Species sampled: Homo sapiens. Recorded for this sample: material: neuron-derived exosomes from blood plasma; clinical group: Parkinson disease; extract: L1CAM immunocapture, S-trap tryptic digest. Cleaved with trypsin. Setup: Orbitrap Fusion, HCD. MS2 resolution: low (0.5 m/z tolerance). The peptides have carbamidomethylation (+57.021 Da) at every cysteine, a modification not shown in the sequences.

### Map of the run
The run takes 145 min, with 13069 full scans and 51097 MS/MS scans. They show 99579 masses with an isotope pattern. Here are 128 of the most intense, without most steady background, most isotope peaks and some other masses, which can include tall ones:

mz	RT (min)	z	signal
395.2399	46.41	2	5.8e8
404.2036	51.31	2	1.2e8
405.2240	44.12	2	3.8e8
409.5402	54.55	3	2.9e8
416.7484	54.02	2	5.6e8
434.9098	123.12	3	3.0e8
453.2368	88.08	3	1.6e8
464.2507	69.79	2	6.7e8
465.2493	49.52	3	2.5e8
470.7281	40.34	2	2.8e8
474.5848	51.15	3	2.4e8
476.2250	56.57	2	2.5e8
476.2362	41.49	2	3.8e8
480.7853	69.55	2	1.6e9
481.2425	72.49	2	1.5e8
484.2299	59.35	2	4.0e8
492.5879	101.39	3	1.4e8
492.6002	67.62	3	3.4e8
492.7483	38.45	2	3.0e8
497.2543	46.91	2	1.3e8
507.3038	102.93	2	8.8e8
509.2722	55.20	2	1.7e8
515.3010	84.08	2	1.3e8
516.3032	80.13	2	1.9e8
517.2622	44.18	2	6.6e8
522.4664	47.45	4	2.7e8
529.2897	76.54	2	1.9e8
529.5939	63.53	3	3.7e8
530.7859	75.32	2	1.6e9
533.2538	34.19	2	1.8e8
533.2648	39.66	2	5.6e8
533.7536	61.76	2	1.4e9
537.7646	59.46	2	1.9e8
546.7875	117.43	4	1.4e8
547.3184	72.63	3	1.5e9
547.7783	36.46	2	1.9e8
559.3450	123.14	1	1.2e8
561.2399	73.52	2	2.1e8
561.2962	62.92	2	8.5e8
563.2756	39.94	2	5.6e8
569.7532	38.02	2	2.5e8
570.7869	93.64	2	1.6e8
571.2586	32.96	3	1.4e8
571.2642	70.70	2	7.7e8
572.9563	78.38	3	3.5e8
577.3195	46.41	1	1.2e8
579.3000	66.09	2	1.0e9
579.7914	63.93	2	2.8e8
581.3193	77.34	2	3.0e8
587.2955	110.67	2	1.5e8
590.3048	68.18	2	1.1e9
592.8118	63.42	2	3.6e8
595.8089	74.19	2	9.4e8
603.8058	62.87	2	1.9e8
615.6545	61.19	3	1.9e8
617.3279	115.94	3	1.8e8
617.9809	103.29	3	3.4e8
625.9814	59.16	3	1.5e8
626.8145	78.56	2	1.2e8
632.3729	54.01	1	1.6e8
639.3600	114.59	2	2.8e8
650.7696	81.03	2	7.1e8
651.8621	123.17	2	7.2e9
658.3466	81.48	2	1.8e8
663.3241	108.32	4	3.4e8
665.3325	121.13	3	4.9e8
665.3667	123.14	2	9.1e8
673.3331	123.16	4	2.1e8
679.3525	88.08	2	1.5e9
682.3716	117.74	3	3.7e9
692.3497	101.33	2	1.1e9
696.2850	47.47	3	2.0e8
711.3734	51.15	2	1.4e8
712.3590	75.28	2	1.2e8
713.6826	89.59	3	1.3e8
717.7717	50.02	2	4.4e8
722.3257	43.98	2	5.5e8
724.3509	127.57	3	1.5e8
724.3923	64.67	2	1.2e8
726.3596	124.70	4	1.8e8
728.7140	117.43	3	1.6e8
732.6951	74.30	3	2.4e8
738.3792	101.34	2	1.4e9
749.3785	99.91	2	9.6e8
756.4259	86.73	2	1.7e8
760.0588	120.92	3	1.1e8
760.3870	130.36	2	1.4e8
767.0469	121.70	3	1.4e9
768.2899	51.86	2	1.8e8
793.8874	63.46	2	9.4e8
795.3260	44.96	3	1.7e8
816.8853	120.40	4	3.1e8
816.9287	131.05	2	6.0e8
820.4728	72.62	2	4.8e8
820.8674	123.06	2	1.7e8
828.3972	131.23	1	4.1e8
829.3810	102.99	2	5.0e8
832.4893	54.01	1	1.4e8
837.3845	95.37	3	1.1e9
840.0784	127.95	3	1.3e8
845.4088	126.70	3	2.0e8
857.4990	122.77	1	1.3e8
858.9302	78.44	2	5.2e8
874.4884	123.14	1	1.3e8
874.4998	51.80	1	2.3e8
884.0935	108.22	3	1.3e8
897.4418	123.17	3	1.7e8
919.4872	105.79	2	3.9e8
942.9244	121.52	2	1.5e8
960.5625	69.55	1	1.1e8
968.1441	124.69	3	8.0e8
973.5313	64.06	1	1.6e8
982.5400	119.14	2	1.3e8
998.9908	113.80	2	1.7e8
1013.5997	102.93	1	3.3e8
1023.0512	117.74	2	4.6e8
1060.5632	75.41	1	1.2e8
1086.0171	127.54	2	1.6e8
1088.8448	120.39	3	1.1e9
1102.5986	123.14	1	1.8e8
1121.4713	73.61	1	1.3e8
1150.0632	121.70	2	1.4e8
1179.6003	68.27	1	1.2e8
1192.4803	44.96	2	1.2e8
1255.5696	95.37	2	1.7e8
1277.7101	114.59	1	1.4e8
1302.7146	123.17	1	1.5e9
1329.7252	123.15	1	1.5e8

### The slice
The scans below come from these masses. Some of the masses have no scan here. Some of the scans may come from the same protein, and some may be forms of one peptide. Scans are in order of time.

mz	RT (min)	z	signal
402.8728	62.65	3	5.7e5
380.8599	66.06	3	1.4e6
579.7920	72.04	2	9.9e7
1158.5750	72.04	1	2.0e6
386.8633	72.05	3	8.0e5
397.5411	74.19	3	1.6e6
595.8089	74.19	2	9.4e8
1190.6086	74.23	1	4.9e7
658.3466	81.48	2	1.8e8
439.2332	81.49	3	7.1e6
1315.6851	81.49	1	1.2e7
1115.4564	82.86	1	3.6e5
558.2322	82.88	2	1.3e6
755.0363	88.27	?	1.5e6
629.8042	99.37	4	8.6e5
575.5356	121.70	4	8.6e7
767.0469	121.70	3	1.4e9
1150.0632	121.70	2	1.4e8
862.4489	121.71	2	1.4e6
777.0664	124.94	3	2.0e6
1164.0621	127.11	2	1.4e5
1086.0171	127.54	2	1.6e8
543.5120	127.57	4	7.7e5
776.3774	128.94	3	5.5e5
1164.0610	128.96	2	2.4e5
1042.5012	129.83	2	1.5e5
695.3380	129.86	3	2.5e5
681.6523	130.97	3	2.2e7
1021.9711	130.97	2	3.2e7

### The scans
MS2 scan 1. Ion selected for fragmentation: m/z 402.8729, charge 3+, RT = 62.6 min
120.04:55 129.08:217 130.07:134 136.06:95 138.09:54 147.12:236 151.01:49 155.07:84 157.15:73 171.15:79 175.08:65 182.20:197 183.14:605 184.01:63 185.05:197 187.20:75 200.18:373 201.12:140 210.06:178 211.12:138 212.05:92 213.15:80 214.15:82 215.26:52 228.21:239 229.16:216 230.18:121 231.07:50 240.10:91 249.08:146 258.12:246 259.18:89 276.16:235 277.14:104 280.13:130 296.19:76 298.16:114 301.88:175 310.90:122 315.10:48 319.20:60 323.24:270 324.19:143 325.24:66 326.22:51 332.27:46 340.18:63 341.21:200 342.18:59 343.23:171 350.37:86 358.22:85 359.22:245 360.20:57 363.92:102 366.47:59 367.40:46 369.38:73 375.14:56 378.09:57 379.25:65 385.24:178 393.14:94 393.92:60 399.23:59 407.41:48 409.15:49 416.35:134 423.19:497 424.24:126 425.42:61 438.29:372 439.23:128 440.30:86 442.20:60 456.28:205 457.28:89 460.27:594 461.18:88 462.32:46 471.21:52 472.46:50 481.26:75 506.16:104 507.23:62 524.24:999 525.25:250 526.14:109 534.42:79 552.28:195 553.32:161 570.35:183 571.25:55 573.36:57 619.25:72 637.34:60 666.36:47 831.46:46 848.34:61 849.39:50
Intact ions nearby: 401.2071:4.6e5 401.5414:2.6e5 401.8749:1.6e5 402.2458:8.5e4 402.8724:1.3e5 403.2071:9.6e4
Putative IDs:
  QVLDNLTM(+15.99)EK (confidence 99%)
From: Keratin, type I cytoskeletal 9 (KRT9, P35527) (or a close relative), a common contaminant
Peaks accounted for: 129.08 = y1-H2O | 147.12 = y1 | 200.18 = a2 | 228.21 = b2 | 258.12 = y2-H2O | 276.16 = y2 | 319.20 = y5^2 | 323.24 = b3-H2O | 341.21 = b3 | 423.19 = y3 | 424.24 = y3+i | 438.29 = b4-H2O | 456.28 = b4 | 524.24 = y4 | 525.25 = y4+i | 552.28 = b5-H2O | 570.35 = b5 | 571.25 = b5+i | 637.34 = y5

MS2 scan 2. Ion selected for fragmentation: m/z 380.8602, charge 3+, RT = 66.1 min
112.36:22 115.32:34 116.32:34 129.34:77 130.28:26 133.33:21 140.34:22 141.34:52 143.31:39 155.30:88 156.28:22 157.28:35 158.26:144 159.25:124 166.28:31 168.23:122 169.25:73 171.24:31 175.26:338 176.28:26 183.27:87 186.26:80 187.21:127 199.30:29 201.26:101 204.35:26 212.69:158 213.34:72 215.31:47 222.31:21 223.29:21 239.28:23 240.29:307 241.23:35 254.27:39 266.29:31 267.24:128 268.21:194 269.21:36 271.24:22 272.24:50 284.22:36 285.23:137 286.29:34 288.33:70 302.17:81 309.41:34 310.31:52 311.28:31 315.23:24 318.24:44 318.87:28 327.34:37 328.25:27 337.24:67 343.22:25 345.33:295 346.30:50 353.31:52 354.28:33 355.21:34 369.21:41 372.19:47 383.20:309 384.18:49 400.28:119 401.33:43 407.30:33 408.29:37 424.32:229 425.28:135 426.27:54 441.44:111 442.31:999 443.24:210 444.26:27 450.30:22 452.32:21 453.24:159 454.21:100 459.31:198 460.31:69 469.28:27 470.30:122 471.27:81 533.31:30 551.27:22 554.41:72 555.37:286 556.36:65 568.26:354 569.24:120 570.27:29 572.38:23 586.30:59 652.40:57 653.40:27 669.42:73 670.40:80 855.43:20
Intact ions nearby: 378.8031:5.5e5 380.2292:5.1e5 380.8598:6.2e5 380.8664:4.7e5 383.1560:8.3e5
Putative IDs:
  (-17.03)-QGVDADINGLR (confidence 99%)
From: Keratin, type I cytoskeletal 9 (KRT9, P35527) (or a close relative), a common contaminant
Peaks accounted for: 175.26 = y1 | 240.29 = a3 | 268.21 = b3 | 285.23 = b6^2 | 288.33 = y2 | 345.33 = y3 | 383.20 = b4 | 384.18 = b4+i | 442.31 = y4-NH3 | 443.24 = y4-NH3+i | 459.31 = y4 | 460.31 = y4+i | 555.37 = y5-NH3 | 556.36 = y5-NH3+i | 572.38 = y5

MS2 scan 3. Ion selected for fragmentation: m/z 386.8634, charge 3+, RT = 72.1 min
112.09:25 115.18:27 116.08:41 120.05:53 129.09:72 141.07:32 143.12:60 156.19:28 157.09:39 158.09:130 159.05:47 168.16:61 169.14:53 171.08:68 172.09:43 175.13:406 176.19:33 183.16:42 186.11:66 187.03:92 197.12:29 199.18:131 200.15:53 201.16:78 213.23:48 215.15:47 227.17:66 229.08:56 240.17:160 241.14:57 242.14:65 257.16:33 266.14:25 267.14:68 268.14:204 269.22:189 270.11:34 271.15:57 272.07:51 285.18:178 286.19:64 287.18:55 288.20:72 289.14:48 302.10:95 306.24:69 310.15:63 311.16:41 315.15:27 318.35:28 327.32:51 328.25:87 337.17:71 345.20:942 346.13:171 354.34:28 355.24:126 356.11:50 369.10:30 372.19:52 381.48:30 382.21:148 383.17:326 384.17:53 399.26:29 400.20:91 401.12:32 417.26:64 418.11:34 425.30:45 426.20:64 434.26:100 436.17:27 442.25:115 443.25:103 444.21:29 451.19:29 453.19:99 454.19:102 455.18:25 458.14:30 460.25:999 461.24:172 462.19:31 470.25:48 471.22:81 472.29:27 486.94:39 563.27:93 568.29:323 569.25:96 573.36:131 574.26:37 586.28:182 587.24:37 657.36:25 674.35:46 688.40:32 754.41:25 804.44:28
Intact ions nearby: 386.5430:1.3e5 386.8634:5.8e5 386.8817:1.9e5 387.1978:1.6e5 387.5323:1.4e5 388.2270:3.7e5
Relative to scan 2, this peptide measures about 18.01 Da heavier. Recurring here: that scan's y1, y2 and y3.
Putative IDs:
  QGVDADIN(+0.98)GLR (confidence 99%)
From: Keratin, type I cytoskeletal 9 (KRT9, P35527) (or a close relative), a common contaminant
Peaks accounted for: 158.09 = a2 or y1-NH3 | 175.13 = y1 | 186.11 = b2 | 257.16 = a3 | 268.14 = b3-NH3 | 285.18 = b3 | 288.20 = y2 | 328.25 = y3-NH3 | 345.20 = y3 | 382.21 = b4-H2O | 383.17 = b4-NH3 | 384.17 = b4-NH3+i | 400.20 = b4 | 401.12 = b4+i | 442.25 = y4-H2O | 453.19 = b5-H2O | 454.19 = b5-NH3 | 455.18 = b5-NH3+i | 460.25 = y4 | 461.24 = y4+i | 471.22 = b5 | 472.29 = b5+i | 568.29 = b6-H2O | 569.25 = b6-H2O+i | 573.36 = y5 | 574.26 = y5+i | 586.28 = b6 | 587.24 = b6+i | 688.40 = y6

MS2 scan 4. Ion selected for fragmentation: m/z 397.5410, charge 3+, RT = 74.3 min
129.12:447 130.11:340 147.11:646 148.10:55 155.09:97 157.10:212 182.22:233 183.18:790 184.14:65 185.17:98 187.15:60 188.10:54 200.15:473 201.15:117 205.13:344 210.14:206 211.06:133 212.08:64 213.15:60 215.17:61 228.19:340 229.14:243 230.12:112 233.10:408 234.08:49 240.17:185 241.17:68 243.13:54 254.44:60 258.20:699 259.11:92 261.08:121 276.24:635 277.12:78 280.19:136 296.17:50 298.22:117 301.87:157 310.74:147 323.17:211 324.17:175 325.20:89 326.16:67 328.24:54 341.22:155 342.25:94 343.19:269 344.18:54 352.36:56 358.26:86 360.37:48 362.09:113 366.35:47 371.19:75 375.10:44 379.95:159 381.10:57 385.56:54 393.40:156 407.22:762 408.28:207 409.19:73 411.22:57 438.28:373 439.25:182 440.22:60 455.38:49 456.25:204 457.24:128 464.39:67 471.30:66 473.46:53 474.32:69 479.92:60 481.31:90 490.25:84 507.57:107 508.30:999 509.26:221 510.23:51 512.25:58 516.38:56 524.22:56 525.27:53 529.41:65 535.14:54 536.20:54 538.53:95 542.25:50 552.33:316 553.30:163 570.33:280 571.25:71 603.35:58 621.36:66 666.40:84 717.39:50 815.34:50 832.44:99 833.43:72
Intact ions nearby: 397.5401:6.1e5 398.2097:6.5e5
Relative to scan 1, this peptide measures about 16.00 Da lighter. The peaks in common include that scan's b2, b3, b4, b5, y1 and y2. Moved by the same mass: that scan's y3 to 407.22, y4 to 508.30, y5 to 621.36.
Putative IDs:
  QVLDNLTMEK (confidence 99%)
From: Keratin, type I cytoskeletal 9 (KRT9, P35527) (or a close relative), a common contaminant
Peaks accounted for: 129.12 = y1-H2O | 147.11 = y1 | 200.15 = a2 | 210.14 = b2-H2O | 228.19 = b2 | 258.20 = y2-H2O | 276.24 = y2 | 341.22 = b3 | 407.22 = y3 | 408.28 = y3+i | 438.28 = b4-H2O | 456.25 = b4 | 490.25 = y4-H2O | 508.30 = y4 | 509.26 = y4+i | 552.33 = b5-H2O | 570.33 = b5 | 571.25 = b5+i | 621.36 = y5 | 832.44 = y7-H2O

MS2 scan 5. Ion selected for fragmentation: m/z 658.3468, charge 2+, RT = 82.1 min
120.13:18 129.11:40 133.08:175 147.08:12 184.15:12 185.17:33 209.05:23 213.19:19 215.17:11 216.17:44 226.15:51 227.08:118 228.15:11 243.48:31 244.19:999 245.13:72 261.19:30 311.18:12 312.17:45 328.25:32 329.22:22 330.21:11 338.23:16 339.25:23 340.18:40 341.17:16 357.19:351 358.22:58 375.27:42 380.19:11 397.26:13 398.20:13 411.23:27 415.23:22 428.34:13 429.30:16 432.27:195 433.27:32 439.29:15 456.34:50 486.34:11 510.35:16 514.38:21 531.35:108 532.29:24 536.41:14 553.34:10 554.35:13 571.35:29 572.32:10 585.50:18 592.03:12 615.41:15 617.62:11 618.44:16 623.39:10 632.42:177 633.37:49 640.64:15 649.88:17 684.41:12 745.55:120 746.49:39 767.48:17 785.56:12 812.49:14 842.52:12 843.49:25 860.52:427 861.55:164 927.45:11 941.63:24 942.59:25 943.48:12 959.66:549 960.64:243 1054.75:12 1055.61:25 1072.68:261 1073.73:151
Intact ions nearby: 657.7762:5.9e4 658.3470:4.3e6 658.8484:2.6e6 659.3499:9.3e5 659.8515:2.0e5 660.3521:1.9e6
Putative IDs:
  DQIVDLTVGNNK (confidence 99%)
From: Keratin, type I cytoskeletal 9 (KRT9, P35527) (or a close relative), a common contaminant
Peaks accounted for: 129.11 = y1-H2O | 216.17 = a2 | 226.15 = b2-H2O | 227.08 = b2-NH3 | 244.19 = b2 | 261.19 = y2 | 339.25 = b3-H2O | 340.18 = b3-NH3 | 357.19 = b3 | 375.27 = y3 | 415.23 = y4-NH3 | 432.27 = y4 | 433.27 = y4+i | 456.34 = b4 | 514.38 = y5-NH3 | 531.35 = y5 | 532.29 = y5+i | 571.35 = b5 | 572.32 = b5+i | 632.42 = y6 | 633.37 = y6+i | 745.55 = y7 | 746.49 = y7+i | 843.49 = y8-NH3 | 860.52 = y8 | 861.55 = y8+i | 942.59 = y9-NH3 | 943.48 = y9-NH3+i | 959.66 = y9 | 960.64 = y9+i | 1072.68 = y10 | 1073.73 = y10+i

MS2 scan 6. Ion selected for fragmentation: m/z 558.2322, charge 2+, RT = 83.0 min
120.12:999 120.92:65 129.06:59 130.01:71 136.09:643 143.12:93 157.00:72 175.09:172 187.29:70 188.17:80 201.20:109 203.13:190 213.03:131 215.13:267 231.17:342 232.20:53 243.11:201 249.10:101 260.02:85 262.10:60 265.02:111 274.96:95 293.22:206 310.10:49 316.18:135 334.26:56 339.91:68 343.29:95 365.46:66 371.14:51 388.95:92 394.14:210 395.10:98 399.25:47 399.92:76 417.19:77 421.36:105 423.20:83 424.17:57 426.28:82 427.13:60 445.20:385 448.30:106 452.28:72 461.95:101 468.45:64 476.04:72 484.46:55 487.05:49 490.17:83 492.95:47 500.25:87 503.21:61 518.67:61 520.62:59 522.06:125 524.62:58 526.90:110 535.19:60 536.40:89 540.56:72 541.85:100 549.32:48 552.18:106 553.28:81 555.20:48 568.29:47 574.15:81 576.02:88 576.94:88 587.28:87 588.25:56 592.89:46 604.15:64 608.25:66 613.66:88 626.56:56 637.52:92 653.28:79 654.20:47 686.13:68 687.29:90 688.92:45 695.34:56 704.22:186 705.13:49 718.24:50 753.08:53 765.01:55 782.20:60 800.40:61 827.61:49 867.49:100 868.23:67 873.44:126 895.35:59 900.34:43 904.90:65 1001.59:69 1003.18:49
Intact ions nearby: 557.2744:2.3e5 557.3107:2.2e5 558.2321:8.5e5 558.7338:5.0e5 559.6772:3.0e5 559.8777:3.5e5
Putative IDs:
  SDLEMQYET (confidence 99%)
From: Keratin, type I cytoskeletal 9 (KRT9, P35527) (or a close relative), a common contaminant
Peaks accounted for: 120.12 = y1 | 136.09 = imm Y | 175.09 = a2 | 203.13 = b2 | 231.17 = y2-H2O | 249.10 = y2 | 316.18 = b3 | 394.14 = y3-H2O | 417.19 = a4 | 445.20 = b4 | 653.28 = y5-H2O | 687.29 = b6-NH3 | 704.22 = b6 | 705.13 = b6+i | 800.40 = y6 | 867.49 = b7 | 895.35 = y7-H2O

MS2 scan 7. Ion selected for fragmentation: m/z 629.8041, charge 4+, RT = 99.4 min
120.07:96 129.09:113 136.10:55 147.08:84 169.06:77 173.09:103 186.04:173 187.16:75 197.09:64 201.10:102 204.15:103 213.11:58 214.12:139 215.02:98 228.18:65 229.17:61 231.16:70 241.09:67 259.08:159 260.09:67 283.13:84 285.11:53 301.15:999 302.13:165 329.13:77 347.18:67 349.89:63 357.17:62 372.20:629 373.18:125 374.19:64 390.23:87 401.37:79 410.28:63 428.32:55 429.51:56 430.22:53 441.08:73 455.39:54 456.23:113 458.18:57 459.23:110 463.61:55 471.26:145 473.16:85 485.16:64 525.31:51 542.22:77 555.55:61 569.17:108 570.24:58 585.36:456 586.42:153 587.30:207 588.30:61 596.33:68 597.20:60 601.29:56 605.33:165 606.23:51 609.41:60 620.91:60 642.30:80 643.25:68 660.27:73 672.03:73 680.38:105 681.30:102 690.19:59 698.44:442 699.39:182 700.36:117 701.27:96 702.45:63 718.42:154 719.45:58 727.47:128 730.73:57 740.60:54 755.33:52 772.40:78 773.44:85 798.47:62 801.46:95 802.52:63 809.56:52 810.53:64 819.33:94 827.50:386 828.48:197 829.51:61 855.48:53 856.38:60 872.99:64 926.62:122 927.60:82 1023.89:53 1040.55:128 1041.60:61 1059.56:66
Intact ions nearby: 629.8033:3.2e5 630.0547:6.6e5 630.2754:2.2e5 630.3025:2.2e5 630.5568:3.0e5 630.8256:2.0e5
Putative IDs:
  EEMSQLTGQNSGDVNVEINVAPGK (confidence 99%)
From: Keratin, type I cytoskeletal 9 (KRT9, P35527) (or a close relative), a common contaminant
Peaks accounted for: 129.09 = y1-H2O | 147.08 = y1 | 204.15 = y2 | 231.16 = a2 | 241.09 = b2-H2O | 259.08 = b2 | 283.13 = y3-H2O | 301.15 = y3 | 372.20 = y4 | 373.18 = y4+i | 390.23 = b3 | 459.23 = b4-H2O | 471.26 = y5 | 585.36 = y6 | 586.42 = y6+i | 587.30 = b5-H2O | 605.33 = b5 | 606.23 = b5+i | 680.38 = y7-H2O or b13-H2O^2 | 698.44 = y7 | 699.39 = y7+i | 718.42 = b6 | 719.45 = b6+i | 801.46 = b7-H2O | 802.52 = b7-H2O+i | 819.33 = b7 | 827.50 = y8 | 828.48 = y8+i | 926.62 = y9 | 927.60 = y9+i | 1040.55 = y10 | 1041.60 = y10+i

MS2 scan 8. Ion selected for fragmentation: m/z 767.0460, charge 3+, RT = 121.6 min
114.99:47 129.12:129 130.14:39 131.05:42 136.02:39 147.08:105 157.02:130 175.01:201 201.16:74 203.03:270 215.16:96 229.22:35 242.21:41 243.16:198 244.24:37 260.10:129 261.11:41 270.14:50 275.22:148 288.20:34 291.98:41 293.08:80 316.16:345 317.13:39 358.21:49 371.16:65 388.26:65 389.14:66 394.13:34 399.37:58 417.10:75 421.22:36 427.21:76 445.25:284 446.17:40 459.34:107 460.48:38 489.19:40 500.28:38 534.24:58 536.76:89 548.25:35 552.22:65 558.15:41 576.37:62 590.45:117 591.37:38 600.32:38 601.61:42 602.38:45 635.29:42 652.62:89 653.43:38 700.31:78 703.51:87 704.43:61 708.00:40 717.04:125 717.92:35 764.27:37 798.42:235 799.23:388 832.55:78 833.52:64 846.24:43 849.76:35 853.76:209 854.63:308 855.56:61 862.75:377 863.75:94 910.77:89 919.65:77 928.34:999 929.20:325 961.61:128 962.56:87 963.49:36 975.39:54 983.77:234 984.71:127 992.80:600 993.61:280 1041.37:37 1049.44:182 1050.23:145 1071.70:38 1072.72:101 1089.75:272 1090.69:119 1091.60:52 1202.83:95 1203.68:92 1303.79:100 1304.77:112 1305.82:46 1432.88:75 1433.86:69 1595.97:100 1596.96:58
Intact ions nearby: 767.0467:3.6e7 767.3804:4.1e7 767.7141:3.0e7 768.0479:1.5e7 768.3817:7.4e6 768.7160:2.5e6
Relative to scan 6, the neutral mass is about 1183.67 Da heavier. The peaks in common include that scan's b2, b3 and b4. Moved by the same mass: scan 6's y1 to 1303.79 (y11 here), y2 to 1432.88 (y12 here).
Putative IDs:
  SDLEMQYETLQEELMALKK (confidence 99%)
From: Keratin, type I cytoskeletal 9 (KRT9, P35527) (or a close relative), a common contaminant
Peaks accounted for: 129.12 = y1-H2O | 136.02 = imm Y | 147.08 = y1 | 175.01 = a2 | 203.03 = b2 | 275.22 = y2 | 288.20 = a3 | 316.16 = b3 | 388.26 = y3 | 427.21 = b4-H2O | 445.25 = b4 | 446.17 = b4+i | 459.34 = y4 | 460.48 = y4+i | 548.25 = a5 | 558.15 = b5-H2O | 576.37 = b5 | 590.45 = y5 | 591.37 = y5+i | 652.62 = y11^2 | 703.51 = y6 | 717.04 = y12^2 | 798.42 = y13^2 | 799.23 = b13^2 | 832.55 = y7 | 862.75 = y14^2 | 928.34 = y15^2 | 961.61 = y8 | 962.56 = y8+i | 992.80 = y16^2 | 1049.44 = y17^2 | 1089.75 = y9 | 1090.69 = y9+i | 1202.83 = y10 | 1303.79 = y11 | 1432.88 = y12 | 1433.86 = y12+i | 1595.97 = y13 | 1596.96 = y13+i

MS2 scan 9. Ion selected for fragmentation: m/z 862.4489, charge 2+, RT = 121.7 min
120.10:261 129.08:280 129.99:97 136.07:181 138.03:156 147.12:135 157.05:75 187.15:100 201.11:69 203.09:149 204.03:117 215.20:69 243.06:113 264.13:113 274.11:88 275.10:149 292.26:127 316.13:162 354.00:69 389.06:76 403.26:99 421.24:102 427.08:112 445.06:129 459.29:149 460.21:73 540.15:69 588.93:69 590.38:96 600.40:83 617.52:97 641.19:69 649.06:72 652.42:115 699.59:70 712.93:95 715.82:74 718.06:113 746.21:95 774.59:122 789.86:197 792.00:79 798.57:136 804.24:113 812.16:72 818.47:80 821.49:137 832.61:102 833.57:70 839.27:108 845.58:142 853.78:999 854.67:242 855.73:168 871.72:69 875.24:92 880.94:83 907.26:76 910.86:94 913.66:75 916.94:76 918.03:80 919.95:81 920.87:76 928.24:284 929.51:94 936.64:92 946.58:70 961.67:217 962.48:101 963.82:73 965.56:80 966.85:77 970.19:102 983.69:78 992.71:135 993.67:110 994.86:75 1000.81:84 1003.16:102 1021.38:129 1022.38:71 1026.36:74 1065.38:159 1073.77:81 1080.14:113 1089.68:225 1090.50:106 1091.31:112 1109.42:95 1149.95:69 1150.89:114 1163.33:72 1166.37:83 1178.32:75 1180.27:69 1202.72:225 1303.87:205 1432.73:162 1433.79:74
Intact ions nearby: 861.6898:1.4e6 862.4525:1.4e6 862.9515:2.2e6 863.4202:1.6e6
Relative to scan 8, the neutral mass is about 575.23 Da lighter. Recurring here: scan 8's y5, y7, y8, y9, y10, y11, y11^2 and y13^2.
Putative IDs:
  QYETLQEELMALKK (confidence 99%)
From: Keratin, type I cytoskeletal 9 (KRT9, P35527) (or a close relative), a common contaminant
Peaks accounted for: 129.08 = y1-H2O | 136.07 = imm Y | 147.12 = y1 | 264.13 = a2 | 274.11 = b2-H2O | 275.10 = b2-NH3 or y2 | 292.26 = b2 | 403.26 = b3-H2O | 421.24 = b3 | 459.29 = y4 | 590.38 = y5 | 652.42 = y11^2 | 746.21 = b6-NH3 | 798.57 = y13^2 | 832.61 = y7 | 833.57 = y7+i | 853.78 = parent-H2O^2 | 961.67 = y8 | 962.48 = y8+i | 1021.38 = b8 | 1022.38 = b8+i | 1089.68 = y9 | 1090.50 = y9+i | 1202.72 = y10 | 1303.87 = y11 | 1432.73 = y12 or b12-NH3

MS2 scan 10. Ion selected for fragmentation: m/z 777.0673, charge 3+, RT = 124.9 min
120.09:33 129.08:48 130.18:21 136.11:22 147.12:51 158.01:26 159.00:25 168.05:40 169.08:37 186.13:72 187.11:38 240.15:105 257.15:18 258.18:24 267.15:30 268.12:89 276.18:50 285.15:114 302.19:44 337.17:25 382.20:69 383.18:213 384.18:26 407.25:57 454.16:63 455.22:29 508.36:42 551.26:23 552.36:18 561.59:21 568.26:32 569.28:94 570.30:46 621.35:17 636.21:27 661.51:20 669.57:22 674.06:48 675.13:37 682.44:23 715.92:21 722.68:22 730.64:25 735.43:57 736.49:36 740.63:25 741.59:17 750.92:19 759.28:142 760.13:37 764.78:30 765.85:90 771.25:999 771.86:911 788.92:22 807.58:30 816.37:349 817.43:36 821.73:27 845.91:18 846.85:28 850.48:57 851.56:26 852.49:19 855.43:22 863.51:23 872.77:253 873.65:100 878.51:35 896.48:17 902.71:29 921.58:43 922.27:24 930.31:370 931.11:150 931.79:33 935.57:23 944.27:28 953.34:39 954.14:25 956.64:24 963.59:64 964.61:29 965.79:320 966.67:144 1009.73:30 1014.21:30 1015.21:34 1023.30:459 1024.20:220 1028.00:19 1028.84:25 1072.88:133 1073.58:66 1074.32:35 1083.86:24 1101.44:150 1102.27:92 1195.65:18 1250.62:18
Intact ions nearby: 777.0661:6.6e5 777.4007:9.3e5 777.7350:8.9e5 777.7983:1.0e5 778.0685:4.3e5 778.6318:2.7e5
Against scan 4, this peptide measures about 1138.58 Da heavier. The peaks in common include scan 4's y1, y2, y3, y4 and y5.
Putative IDs:
  QGVDADINGLRQVLDNLTMEK (confidence 99%)
From: Keratin, type I cytoskeletal 9 (KRT9, P35527) (or a close relative), a common contaminant
Peaks accounted for: 147.12 = y1 | 186.13 = b2 | 258.18 = y2-H2O | 267.15 = b3-H2O | 268.12 = b3-NH3 | 276.18 = y2 | 285.15 = b3 | 382.20 = b4-H2O | 383.18 = b4-NH3 | 384.18 = b4-NH3+i | 407.25 = y3 | 508.36 = y4 | 568.26 = b6-H2O | 569.28 = b6-NH3 | 621.35 = y5 | 674.06 = y11^2 | 730.64 = y12^2 | 735.43 = y6 | 740.63 = b14^2 | 759.28 = y13^2 | 771.25 = parent-H2O^3 | 816.37 = y14^2 | 850.48 = y7 | 851.56 = y7+i | 872.77 = y15^2 | 930.31 = y16^2 | 963.59 = y8 | 964.61 = y8+i | 965.79 = y17^2 | 1023.30 = y18^2 | 1072.88 = y19^2 | 1101.44 = y20^2

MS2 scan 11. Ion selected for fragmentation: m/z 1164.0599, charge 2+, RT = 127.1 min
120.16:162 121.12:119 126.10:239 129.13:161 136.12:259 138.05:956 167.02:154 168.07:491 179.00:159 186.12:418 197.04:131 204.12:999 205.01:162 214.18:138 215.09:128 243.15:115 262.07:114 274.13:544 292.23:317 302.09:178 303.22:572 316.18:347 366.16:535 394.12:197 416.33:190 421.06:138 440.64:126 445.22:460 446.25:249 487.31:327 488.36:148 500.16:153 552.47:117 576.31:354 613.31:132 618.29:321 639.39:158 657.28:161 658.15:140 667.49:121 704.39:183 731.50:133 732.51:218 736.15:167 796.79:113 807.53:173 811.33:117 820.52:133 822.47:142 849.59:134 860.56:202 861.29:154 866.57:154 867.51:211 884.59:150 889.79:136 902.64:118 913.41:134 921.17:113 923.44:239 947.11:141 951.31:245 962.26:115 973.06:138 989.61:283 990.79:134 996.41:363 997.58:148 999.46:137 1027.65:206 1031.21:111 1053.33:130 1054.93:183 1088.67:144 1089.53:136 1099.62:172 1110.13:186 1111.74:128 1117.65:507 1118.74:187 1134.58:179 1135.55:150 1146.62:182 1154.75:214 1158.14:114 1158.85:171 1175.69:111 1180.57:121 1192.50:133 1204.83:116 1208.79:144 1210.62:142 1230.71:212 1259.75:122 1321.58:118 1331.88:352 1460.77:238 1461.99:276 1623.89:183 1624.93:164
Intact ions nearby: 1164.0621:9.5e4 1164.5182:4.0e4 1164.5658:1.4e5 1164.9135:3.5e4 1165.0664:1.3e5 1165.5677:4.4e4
Relative to scan 8, this peptide measures about 27.99 Da heavier. Recurring here: that scan's b3, b4 and b5. Moved by the same mass: scan 8's y2 to 303.22, y3 to 416.33, y4 to 487.31, y5 to 618.29, y6 to 731.50.
Putative IDs:
  SDLEMQYETLQEELMALK(+27.99)K (confidence 90%)
From: Keratin, type I cytoskeletal 9 (KRT9, P35527) (or a close relative), a common contaminant
Peaks accounted for: 129.13 = y1-H2O | 136.12 = imm Y | 303.22 = y2 | 316.18 = b3 | 416.33 = y3 | 445.22 = b4 | 487.31 = y4 | 576.31 = b5 | 618.29 = y5 | 704.39 = b6 | 731.50 = y6 | 860.56 = y7 | 867.51 = b7 or y14-H2O^2 | 989.61 = y8 | 990.79 = y8+i | 996.41 = b8 | 997.58 = b8+i | 1099.62 = y9-H2O | 1117.65 = y9 | 1118.74 = y9+i | 1192.50 = b10-H2O | 1210.62 = b10 | 1230.71 = y10 | 1321.58 = b11-NH3 | 1331.88 = y11 | 1460.77 = y12 | 1623.89 = y13 | 1624.93 = y13+i

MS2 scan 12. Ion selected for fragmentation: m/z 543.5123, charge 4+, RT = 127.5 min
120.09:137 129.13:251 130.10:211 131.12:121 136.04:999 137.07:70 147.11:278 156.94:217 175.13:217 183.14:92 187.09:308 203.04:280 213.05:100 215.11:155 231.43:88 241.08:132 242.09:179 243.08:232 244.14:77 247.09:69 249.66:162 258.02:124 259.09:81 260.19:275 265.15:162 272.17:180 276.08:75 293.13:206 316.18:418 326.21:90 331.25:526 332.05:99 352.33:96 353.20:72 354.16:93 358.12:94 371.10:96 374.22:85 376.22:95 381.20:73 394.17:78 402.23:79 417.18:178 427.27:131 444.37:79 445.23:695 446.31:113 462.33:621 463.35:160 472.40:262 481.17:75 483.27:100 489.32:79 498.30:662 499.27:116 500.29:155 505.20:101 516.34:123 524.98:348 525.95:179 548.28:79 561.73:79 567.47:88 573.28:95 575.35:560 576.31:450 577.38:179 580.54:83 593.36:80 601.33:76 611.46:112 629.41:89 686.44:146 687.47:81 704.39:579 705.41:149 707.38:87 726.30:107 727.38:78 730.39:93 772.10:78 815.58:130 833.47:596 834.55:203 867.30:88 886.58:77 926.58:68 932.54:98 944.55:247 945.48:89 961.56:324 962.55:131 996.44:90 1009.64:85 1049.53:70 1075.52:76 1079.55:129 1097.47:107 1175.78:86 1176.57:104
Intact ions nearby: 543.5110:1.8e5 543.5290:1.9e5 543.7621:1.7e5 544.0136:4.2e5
Relative to scan 8, the neutral mass is about 128.10 Da lighter. The peaks in common include scan 8's b2, b3, b4 and y1. Shifted by that mass: that scan's y3 to 260.19 (y2 here), y4 to 331.25 (y3 here), y5 to 462.33 (y4 here), y6 to 575.35 (y5 here), y7 to 704.39 (y6 here).
Putative IDs:
  SDLEMQYETLQEELMALK (confidence 99%)
From: Keratin, type I cytoskeletal 9 (KRT9, P35527) (or a close relative), a common contaminant
Peaks accounted for: 129.13 = y1-H2O | 136.04 = imm Y | 147.11 = y1 | 175.13 = a2 | 203.04 = b2 | 260.19 = y2 | 316.18 = b3 | 331.25 = y3 | 417.18 = a4 or y7^2 | 444.37 = y4-H2O | 445.23 = b4 | 446.31 = b4+i | 462.33 = y4 | 463.35 = y4+i | 548.28 = a5 | 575.35 = y5 | 686.44 = y6-H2O | 687.47 = y6-H2O+i | 704.39 = y6 | 705.41 = y6+i | 833.47 = y7 | 834.55 = y7+i | 867.30 = b7 | 961.56 = y8 | 962.55 = y8+i | 996.44 = b8 | 1097.47 = b9 | 1175.78 = y10

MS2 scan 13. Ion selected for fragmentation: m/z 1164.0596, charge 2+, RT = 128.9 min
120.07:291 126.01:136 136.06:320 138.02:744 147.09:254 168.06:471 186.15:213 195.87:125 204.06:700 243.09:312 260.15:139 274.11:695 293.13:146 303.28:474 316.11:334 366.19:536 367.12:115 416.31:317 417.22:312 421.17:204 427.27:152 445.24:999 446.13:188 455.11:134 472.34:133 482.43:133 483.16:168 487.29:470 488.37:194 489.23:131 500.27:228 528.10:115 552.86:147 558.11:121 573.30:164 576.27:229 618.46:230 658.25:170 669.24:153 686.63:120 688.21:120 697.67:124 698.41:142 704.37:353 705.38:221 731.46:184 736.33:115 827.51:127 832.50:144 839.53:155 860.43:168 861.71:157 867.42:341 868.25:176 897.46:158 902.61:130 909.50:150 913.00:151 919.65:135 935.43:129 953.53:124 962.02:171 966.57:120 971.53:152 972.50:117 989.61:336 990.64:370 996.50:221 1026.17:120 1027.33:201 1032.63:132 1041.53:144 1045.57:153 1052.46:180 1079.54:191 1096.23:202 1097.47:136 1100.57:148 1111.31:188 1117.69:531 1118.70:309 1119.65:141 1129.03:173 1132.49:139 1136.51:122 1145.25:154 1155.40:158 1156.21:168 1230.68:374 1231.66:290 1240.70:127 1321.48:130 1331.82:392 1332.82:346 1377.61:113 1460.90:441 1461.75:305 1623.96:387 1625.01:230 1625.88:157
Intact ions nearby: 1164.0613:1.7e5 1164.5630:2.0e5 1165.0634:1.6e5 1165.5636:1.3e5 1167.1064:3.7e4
The same precursor as scan 11, but 2 min later. Recurring here: scan 11's y6, y7, y8, y9, y10, y11, y12 and y13.
Putative IDs:
  SDLEMQYETLQEELMALK(+27.99)K (confidence 90%)
From: Keratin, type I cytoskeletal 9 (KRT9, P35527) (or a close relative), a common contaminant
Peaks accounted for: 136.06 = imm Y | 147.09 = y1 | 303.28 = y2 | 316.11 = b3 | 416.31 = y3 | 427.27 = b4-H2O | 445.24 = b4 | 446.13 = b4+i | 487.29 = y4 | 488.37 = y4+i | 576.27 = b5 | 618.46 = y5 | 704.37 = b6 | 731.46 = y6 | 839.53 = a7 | 860.43 = y7 | 867.42 = b7 | 868.25 = b7+i | 989.61 = y8 | 996.50 = b8 | 1079.54 = b9-H2O | 1117.69 = y9 | 1118.70 = y9+i | 1155.40 = parent-H2O^2 | 1230.68 = y10 | 1231.66 = y10+i | 1331.82 = y11 | 1332.82 = y11+i | 1460.90 = y12 | 1461.75 = y12+i | 1623.96 = y13 | 1625.01 = y13+i

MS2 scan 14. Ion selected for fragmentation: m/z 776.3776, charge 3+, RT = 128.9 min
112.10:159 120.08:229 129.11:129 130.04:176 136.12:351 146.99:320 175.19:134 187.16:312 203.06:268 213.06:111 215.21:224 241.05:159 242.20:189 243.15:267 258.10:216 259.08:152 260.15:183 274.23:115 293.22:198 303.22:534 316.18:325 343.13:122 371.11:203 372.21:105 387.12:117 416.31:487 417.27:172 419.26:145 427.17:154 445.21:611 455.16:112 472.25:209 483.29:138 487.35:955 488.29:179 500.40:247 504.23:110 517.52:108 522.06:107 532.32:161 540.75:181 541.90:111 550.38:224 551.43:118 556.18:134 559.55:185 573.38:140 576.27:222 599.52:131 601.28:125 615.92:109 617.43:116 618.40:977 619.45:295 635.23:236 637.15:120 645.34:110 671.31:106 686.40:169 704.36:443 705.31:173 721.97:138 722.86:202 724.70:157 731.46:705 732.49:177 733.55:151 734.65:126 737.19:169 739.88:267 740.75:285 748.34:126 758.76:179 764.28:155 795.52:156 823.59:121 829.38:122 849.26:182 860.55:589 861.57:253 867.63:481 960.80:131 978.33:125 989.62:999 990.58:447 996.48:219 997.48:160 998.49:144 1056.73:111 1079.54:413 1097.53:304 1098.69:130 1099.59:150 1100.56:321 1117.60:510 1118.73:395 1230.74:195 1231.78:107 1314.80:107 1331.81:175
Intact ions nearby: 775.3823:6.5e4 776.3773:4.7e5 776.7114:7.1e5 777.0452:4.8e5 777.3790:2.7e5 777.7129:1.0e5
The same neutral mass as scan 11, in a different charge state, but 2 min later. Recurring here: that scan's y4, y5, y6, y7, y8, y9, y10 and y11.
Putative IDs:
  SDLEMQYETLQEELMALK(+27.99)K (confidence 90%)
From: Keratin, type I cytoskeletal 9 (KRT9, P35527) (or a close relative), a common contaminant
Peaks accounted for: 129.11 = y1-H2O | 136.12 = imm Y | 146.99 = y1 | 175.19 = a2 | 203.06 = b2 | 303.22 = y2 | 316.18 = b3 | 416.31 = y3 | 417.27 = y3+i | 427.17 = b4-H2O | 445.21 = b4 | 487.35 = y4 | 488.29 = y4+i | 559.55 = y9^2 | 576.27 = b5 | 615.92 = y10^2 | 618.40 = y5 | 619.45 = y5+i | 704.36 = b6 | 705.31 = b6+i | 731.46 = y6 | 732.49 = y6+i | 860.55 = y7 | 861.57 = y7+i | 989.62 = y8 | 990.58 = y8+i | 996.48 = b8 | 997.48 = b8+i | 1097.53 = b9 | 1098.69 = b9+i | 1117.60 = y9 | 1118.73 = y9+i | 1230.74 = y10 | 1231.78 = y10+i | 1331.81 = y11

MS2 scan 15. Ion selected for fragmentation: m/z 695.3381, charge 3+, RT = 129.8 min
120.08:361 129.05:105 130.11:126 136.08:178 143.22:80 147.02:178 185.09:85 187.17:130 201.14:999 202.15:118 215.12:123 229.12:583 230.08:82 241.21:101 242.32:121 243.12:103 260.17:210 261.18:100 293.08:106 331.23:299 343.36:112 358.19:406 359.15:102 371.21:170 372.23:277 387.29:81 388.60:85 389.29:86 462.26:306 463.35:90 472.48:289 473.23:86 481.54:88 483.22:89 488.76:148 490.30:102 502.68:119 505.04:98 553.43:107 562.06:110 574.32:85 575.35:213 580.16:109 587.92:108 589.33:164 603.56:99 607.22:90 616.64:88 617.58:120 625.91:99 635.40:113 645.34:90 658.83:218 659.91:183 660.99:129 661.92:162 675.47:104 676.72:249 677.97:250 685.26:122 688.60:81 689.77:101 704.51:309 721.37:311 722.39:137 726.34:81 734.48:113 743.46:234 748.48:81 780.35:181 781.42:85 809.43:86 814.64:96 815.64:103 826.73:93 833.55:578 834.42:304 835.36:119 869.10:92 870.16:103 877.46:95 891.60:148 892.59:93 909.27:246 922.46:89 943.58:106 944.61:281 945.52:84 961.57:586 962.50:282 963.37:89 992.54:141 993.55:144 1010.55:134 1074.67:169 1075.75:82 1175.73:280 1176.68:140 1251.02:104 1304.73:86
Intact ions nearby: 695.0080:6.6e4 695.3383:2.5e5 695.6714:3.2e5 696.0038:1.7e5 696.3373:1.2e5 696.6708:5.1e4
Against scan 12, this peptide measures about 87.03 Da lighter. Recurring here: that scan's y2, y3, y4, y5, y6, y7, y8 and y10. Shifted by that mass: scan 12's b3 to 229.12 (b2 here), b4 to 358.19 (b3 here), b7 to 780.35 (b6 here).
Putative IDs:
  DLEMQYETLQEELMALK (confidence 99%)
From: Keratin, type I cytoskeletal 9 (KRT9, P35527) (or a close relative), a common contaminant
Peaks accounted for: 130.11 = y1-NH3 | 136.08 = imm Y | 147.02 = y1 | 201.14 = a2 | 229.12 = b2 | 260.17 = y2 | 331.23 = y3 | 358.19 = b3 | 359.15 = b3+i | 462.26 = y4 | 463.35 = y4+i | 481.54 = y8^2 | 575.35 = y5 | 704.51 = y6 | 734.48 = y12^2 | 780.35 = b6 | 781.42 = b6+i | 833.55 = y7 | 834.42 = y7+i | 877.46 = b14^2 | 961.57 = y8 | 962.50 = y8+i | 1074.67 = y9 | 1075.75 = y9+i | 1175.73 = y10 | 1176.68 = y10+i | 1304.73 = y11

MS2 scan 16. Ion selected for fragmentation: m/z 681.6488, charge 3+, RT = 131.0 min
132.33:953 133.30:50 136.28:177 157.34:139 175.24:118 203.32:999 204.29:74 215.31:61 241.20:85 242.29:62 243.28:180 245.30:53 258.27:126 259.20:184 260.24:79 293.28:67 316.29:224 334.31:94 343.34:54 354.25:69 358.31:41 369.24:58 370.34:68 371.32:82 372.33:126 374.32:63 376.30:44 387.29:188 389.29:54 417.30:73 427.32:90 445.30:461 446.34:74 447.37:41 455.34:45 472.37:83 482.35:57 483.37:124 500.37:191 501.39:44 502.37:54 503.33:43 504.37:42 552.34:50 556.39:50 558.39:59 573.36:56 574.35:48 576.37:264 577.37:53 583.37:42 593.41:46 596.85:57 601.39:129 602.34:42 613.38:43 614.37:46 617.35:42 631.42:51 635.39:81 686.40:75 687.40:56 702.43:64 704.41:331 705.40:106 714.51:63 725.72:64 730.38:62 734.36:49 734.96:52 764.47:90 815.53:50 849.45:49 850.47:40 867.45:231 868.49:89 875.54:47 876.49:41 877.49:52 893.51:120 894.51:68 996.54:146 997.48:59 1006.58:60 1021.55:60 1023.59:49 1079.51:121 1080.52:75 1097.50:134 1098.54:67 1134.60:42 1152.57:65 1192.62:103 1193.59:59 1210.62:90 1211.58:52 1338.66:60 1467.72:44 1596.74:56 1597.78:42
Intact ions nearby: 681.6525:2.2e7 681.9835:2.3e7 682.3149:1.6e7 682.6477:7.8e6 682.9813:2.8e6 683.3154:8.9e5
Relative to scan 12, the neutral mass is about 128.10 Da lighter. The peaks in common include scan 12's b3, b4, b7, b8 and b9. Moved by the same mass: that scan's y2 to 132.33 (y1 here), y3 to 203.32 (y2 here), y4 to 334.31 (y3 here).
Putative IDs:
  SDLEMQYETLQEELMAL (confidence 99%)
From: Keratin, type I cytoskeletal 9 (KRT9, P35527) (or a close relative), a common contaminant
Peaks accounted for: 132.33 = y1 | 136.28 = imm Y | 175.24 = a2 | 203.32 = y2 | 316.29 = b3 | 334.31 = y3 | 417.30 = a4 | 427.32 = b4-H2O | 445.30 = b4 | 446.34 = b4+i | 576.37 = b5 or y5 | 596.85 = b10-H2O^2 | 686.40 = b6-H2O | 704.41 = b6 | 815.53 = y7-H2O | 849.45 = b7-H2O | 867.45 = b7 | 868.49 = b7+i | 996.54 = b8 | 997.48 = b8+i | 1079.51 = b9-H2O | 1097.50 = b9 | 1098.54 = b9+i | 1192.62 = b10-H2O | 1210.62 = b10 | 1211.58 = b10+i | 1338.66 = b11 | 1467.72 = b12 | 1596.74 = b13 | 1597.78 = b13+i

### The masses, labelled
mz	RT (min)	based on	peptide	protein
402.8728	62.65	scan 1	QVLDNLTM(+15.99)EK	KRT9 (or a close relative), a contaminant
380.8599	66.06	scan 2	(-17.03)-QGVDADINGLR	KRT9 (or a close relative), a contaminant
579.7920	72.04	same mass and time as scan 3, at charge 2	QGVDADIN(+0.98)GLR	KRT9 (or a close relative), a contaminant
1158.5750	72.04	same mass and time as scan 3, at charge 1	QGVDADIN(+0.98)GLR	KRT9 (or a close relative), a contaminant
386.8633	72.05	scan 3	QGVDADIN(+0.98)GLR	KRT9 (or a close relative), a contaminant
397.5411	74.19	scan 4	QVLDNLTMEK	KRT9 (or a close relative), a contaminant
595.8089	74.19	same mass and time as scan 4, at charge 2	QVLDNLTMEK	KRT9 (or a close relative), a contaminant
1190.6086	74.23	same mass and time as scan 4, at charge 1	QVLDNLTMEK	KRT9 (or a close relative), a contaminant
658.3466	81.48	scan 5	DQIVDLTVGNNK	KRT9 (or a close relative), a contaminant
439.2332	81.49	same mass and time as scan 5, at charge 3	DQIVDLTVGNNK	KRT9 (or a close relative), a contaminant
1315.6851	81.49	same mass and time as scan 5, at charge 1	DQIVDLTVGNNK	KRT9 (or a close relative), a contaminant
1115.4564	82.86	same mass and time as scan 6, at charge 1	SDLEMQYET	KRT9 (or a close relative), a contaminant
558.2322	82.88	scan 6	SDLEMQYET	KRT9 (or a close relative), a contaminant
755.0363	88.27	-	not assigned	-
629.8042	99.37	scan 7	EEMSQLTGQNSGDVNVEINVAPGK	KRT9 (or a close relative), a contaminant
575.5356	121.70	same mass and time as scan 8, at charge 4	SDLEMQYETLQEELMALKK	KRT9 (or a close relative), a contaminant
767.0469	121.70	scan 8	SDLEMQYETLQEELMALKK	KRT9 (or a close relative), a contaminant
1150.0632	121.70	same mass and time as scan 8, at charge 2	SDLEMQYETLQEELMALKK	KRT9 (or a close relative), a contaminant
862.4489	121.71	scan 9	QYETLQEELMALKK	KRT9 (or a close relative), a contaminant
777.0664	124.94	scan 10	QGVDADINGLRQVLDNLTMEK	KRT9 (or a close relative), a contaminant
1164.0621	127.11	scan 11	SDLEMQYETLQEELMALK(+27.99)K	KRT9 (or a close relative), a contaminant
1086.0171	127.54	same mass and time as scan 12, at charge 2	SDLEMQYETLQEELMALK	KRT9 (or a close relative), a contaminant
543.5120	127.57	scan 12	SDLEMQYETLQEELMALK	KRT9 (or a close relative), a contaminant
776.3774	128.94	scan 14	SDLEMQYETLQEELMALK(+27.99)K	KRT9 (or a close relative), a contaminant
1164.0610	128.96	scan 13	SDLEMQYETLQEELMALK(+27.99)K	KRT9 (or a close relative), a contaminant
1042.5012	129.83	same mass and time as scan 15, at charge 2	DLEMQYETLQEELMALK	KRT9 (or a close relative), a contaminant
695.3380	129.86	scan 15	DLEMQYETLQEELMALK	KRT9 (or a close relative), a contaminant
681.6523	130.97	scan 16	SDLEMQYETLQEELMAL	KRT9 (or a close relative), a contaminant
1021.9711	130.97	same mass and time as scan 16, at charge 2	SDLEMQYETLQEELMAL	KRT9 (or a close relative), a contaminant

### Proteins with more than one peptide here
- Scans 1, 2, 3, 4, 5, 6, 7, 8, 9, 10, 11, 12, 13, 14, 15 and 16: 11 peptides of Keratin, type I cytoskeletal 9 (KRT9, P35527), a common contaminant. These scans cover residues 213-224, 251-290 and 294-317 of its 623 residues.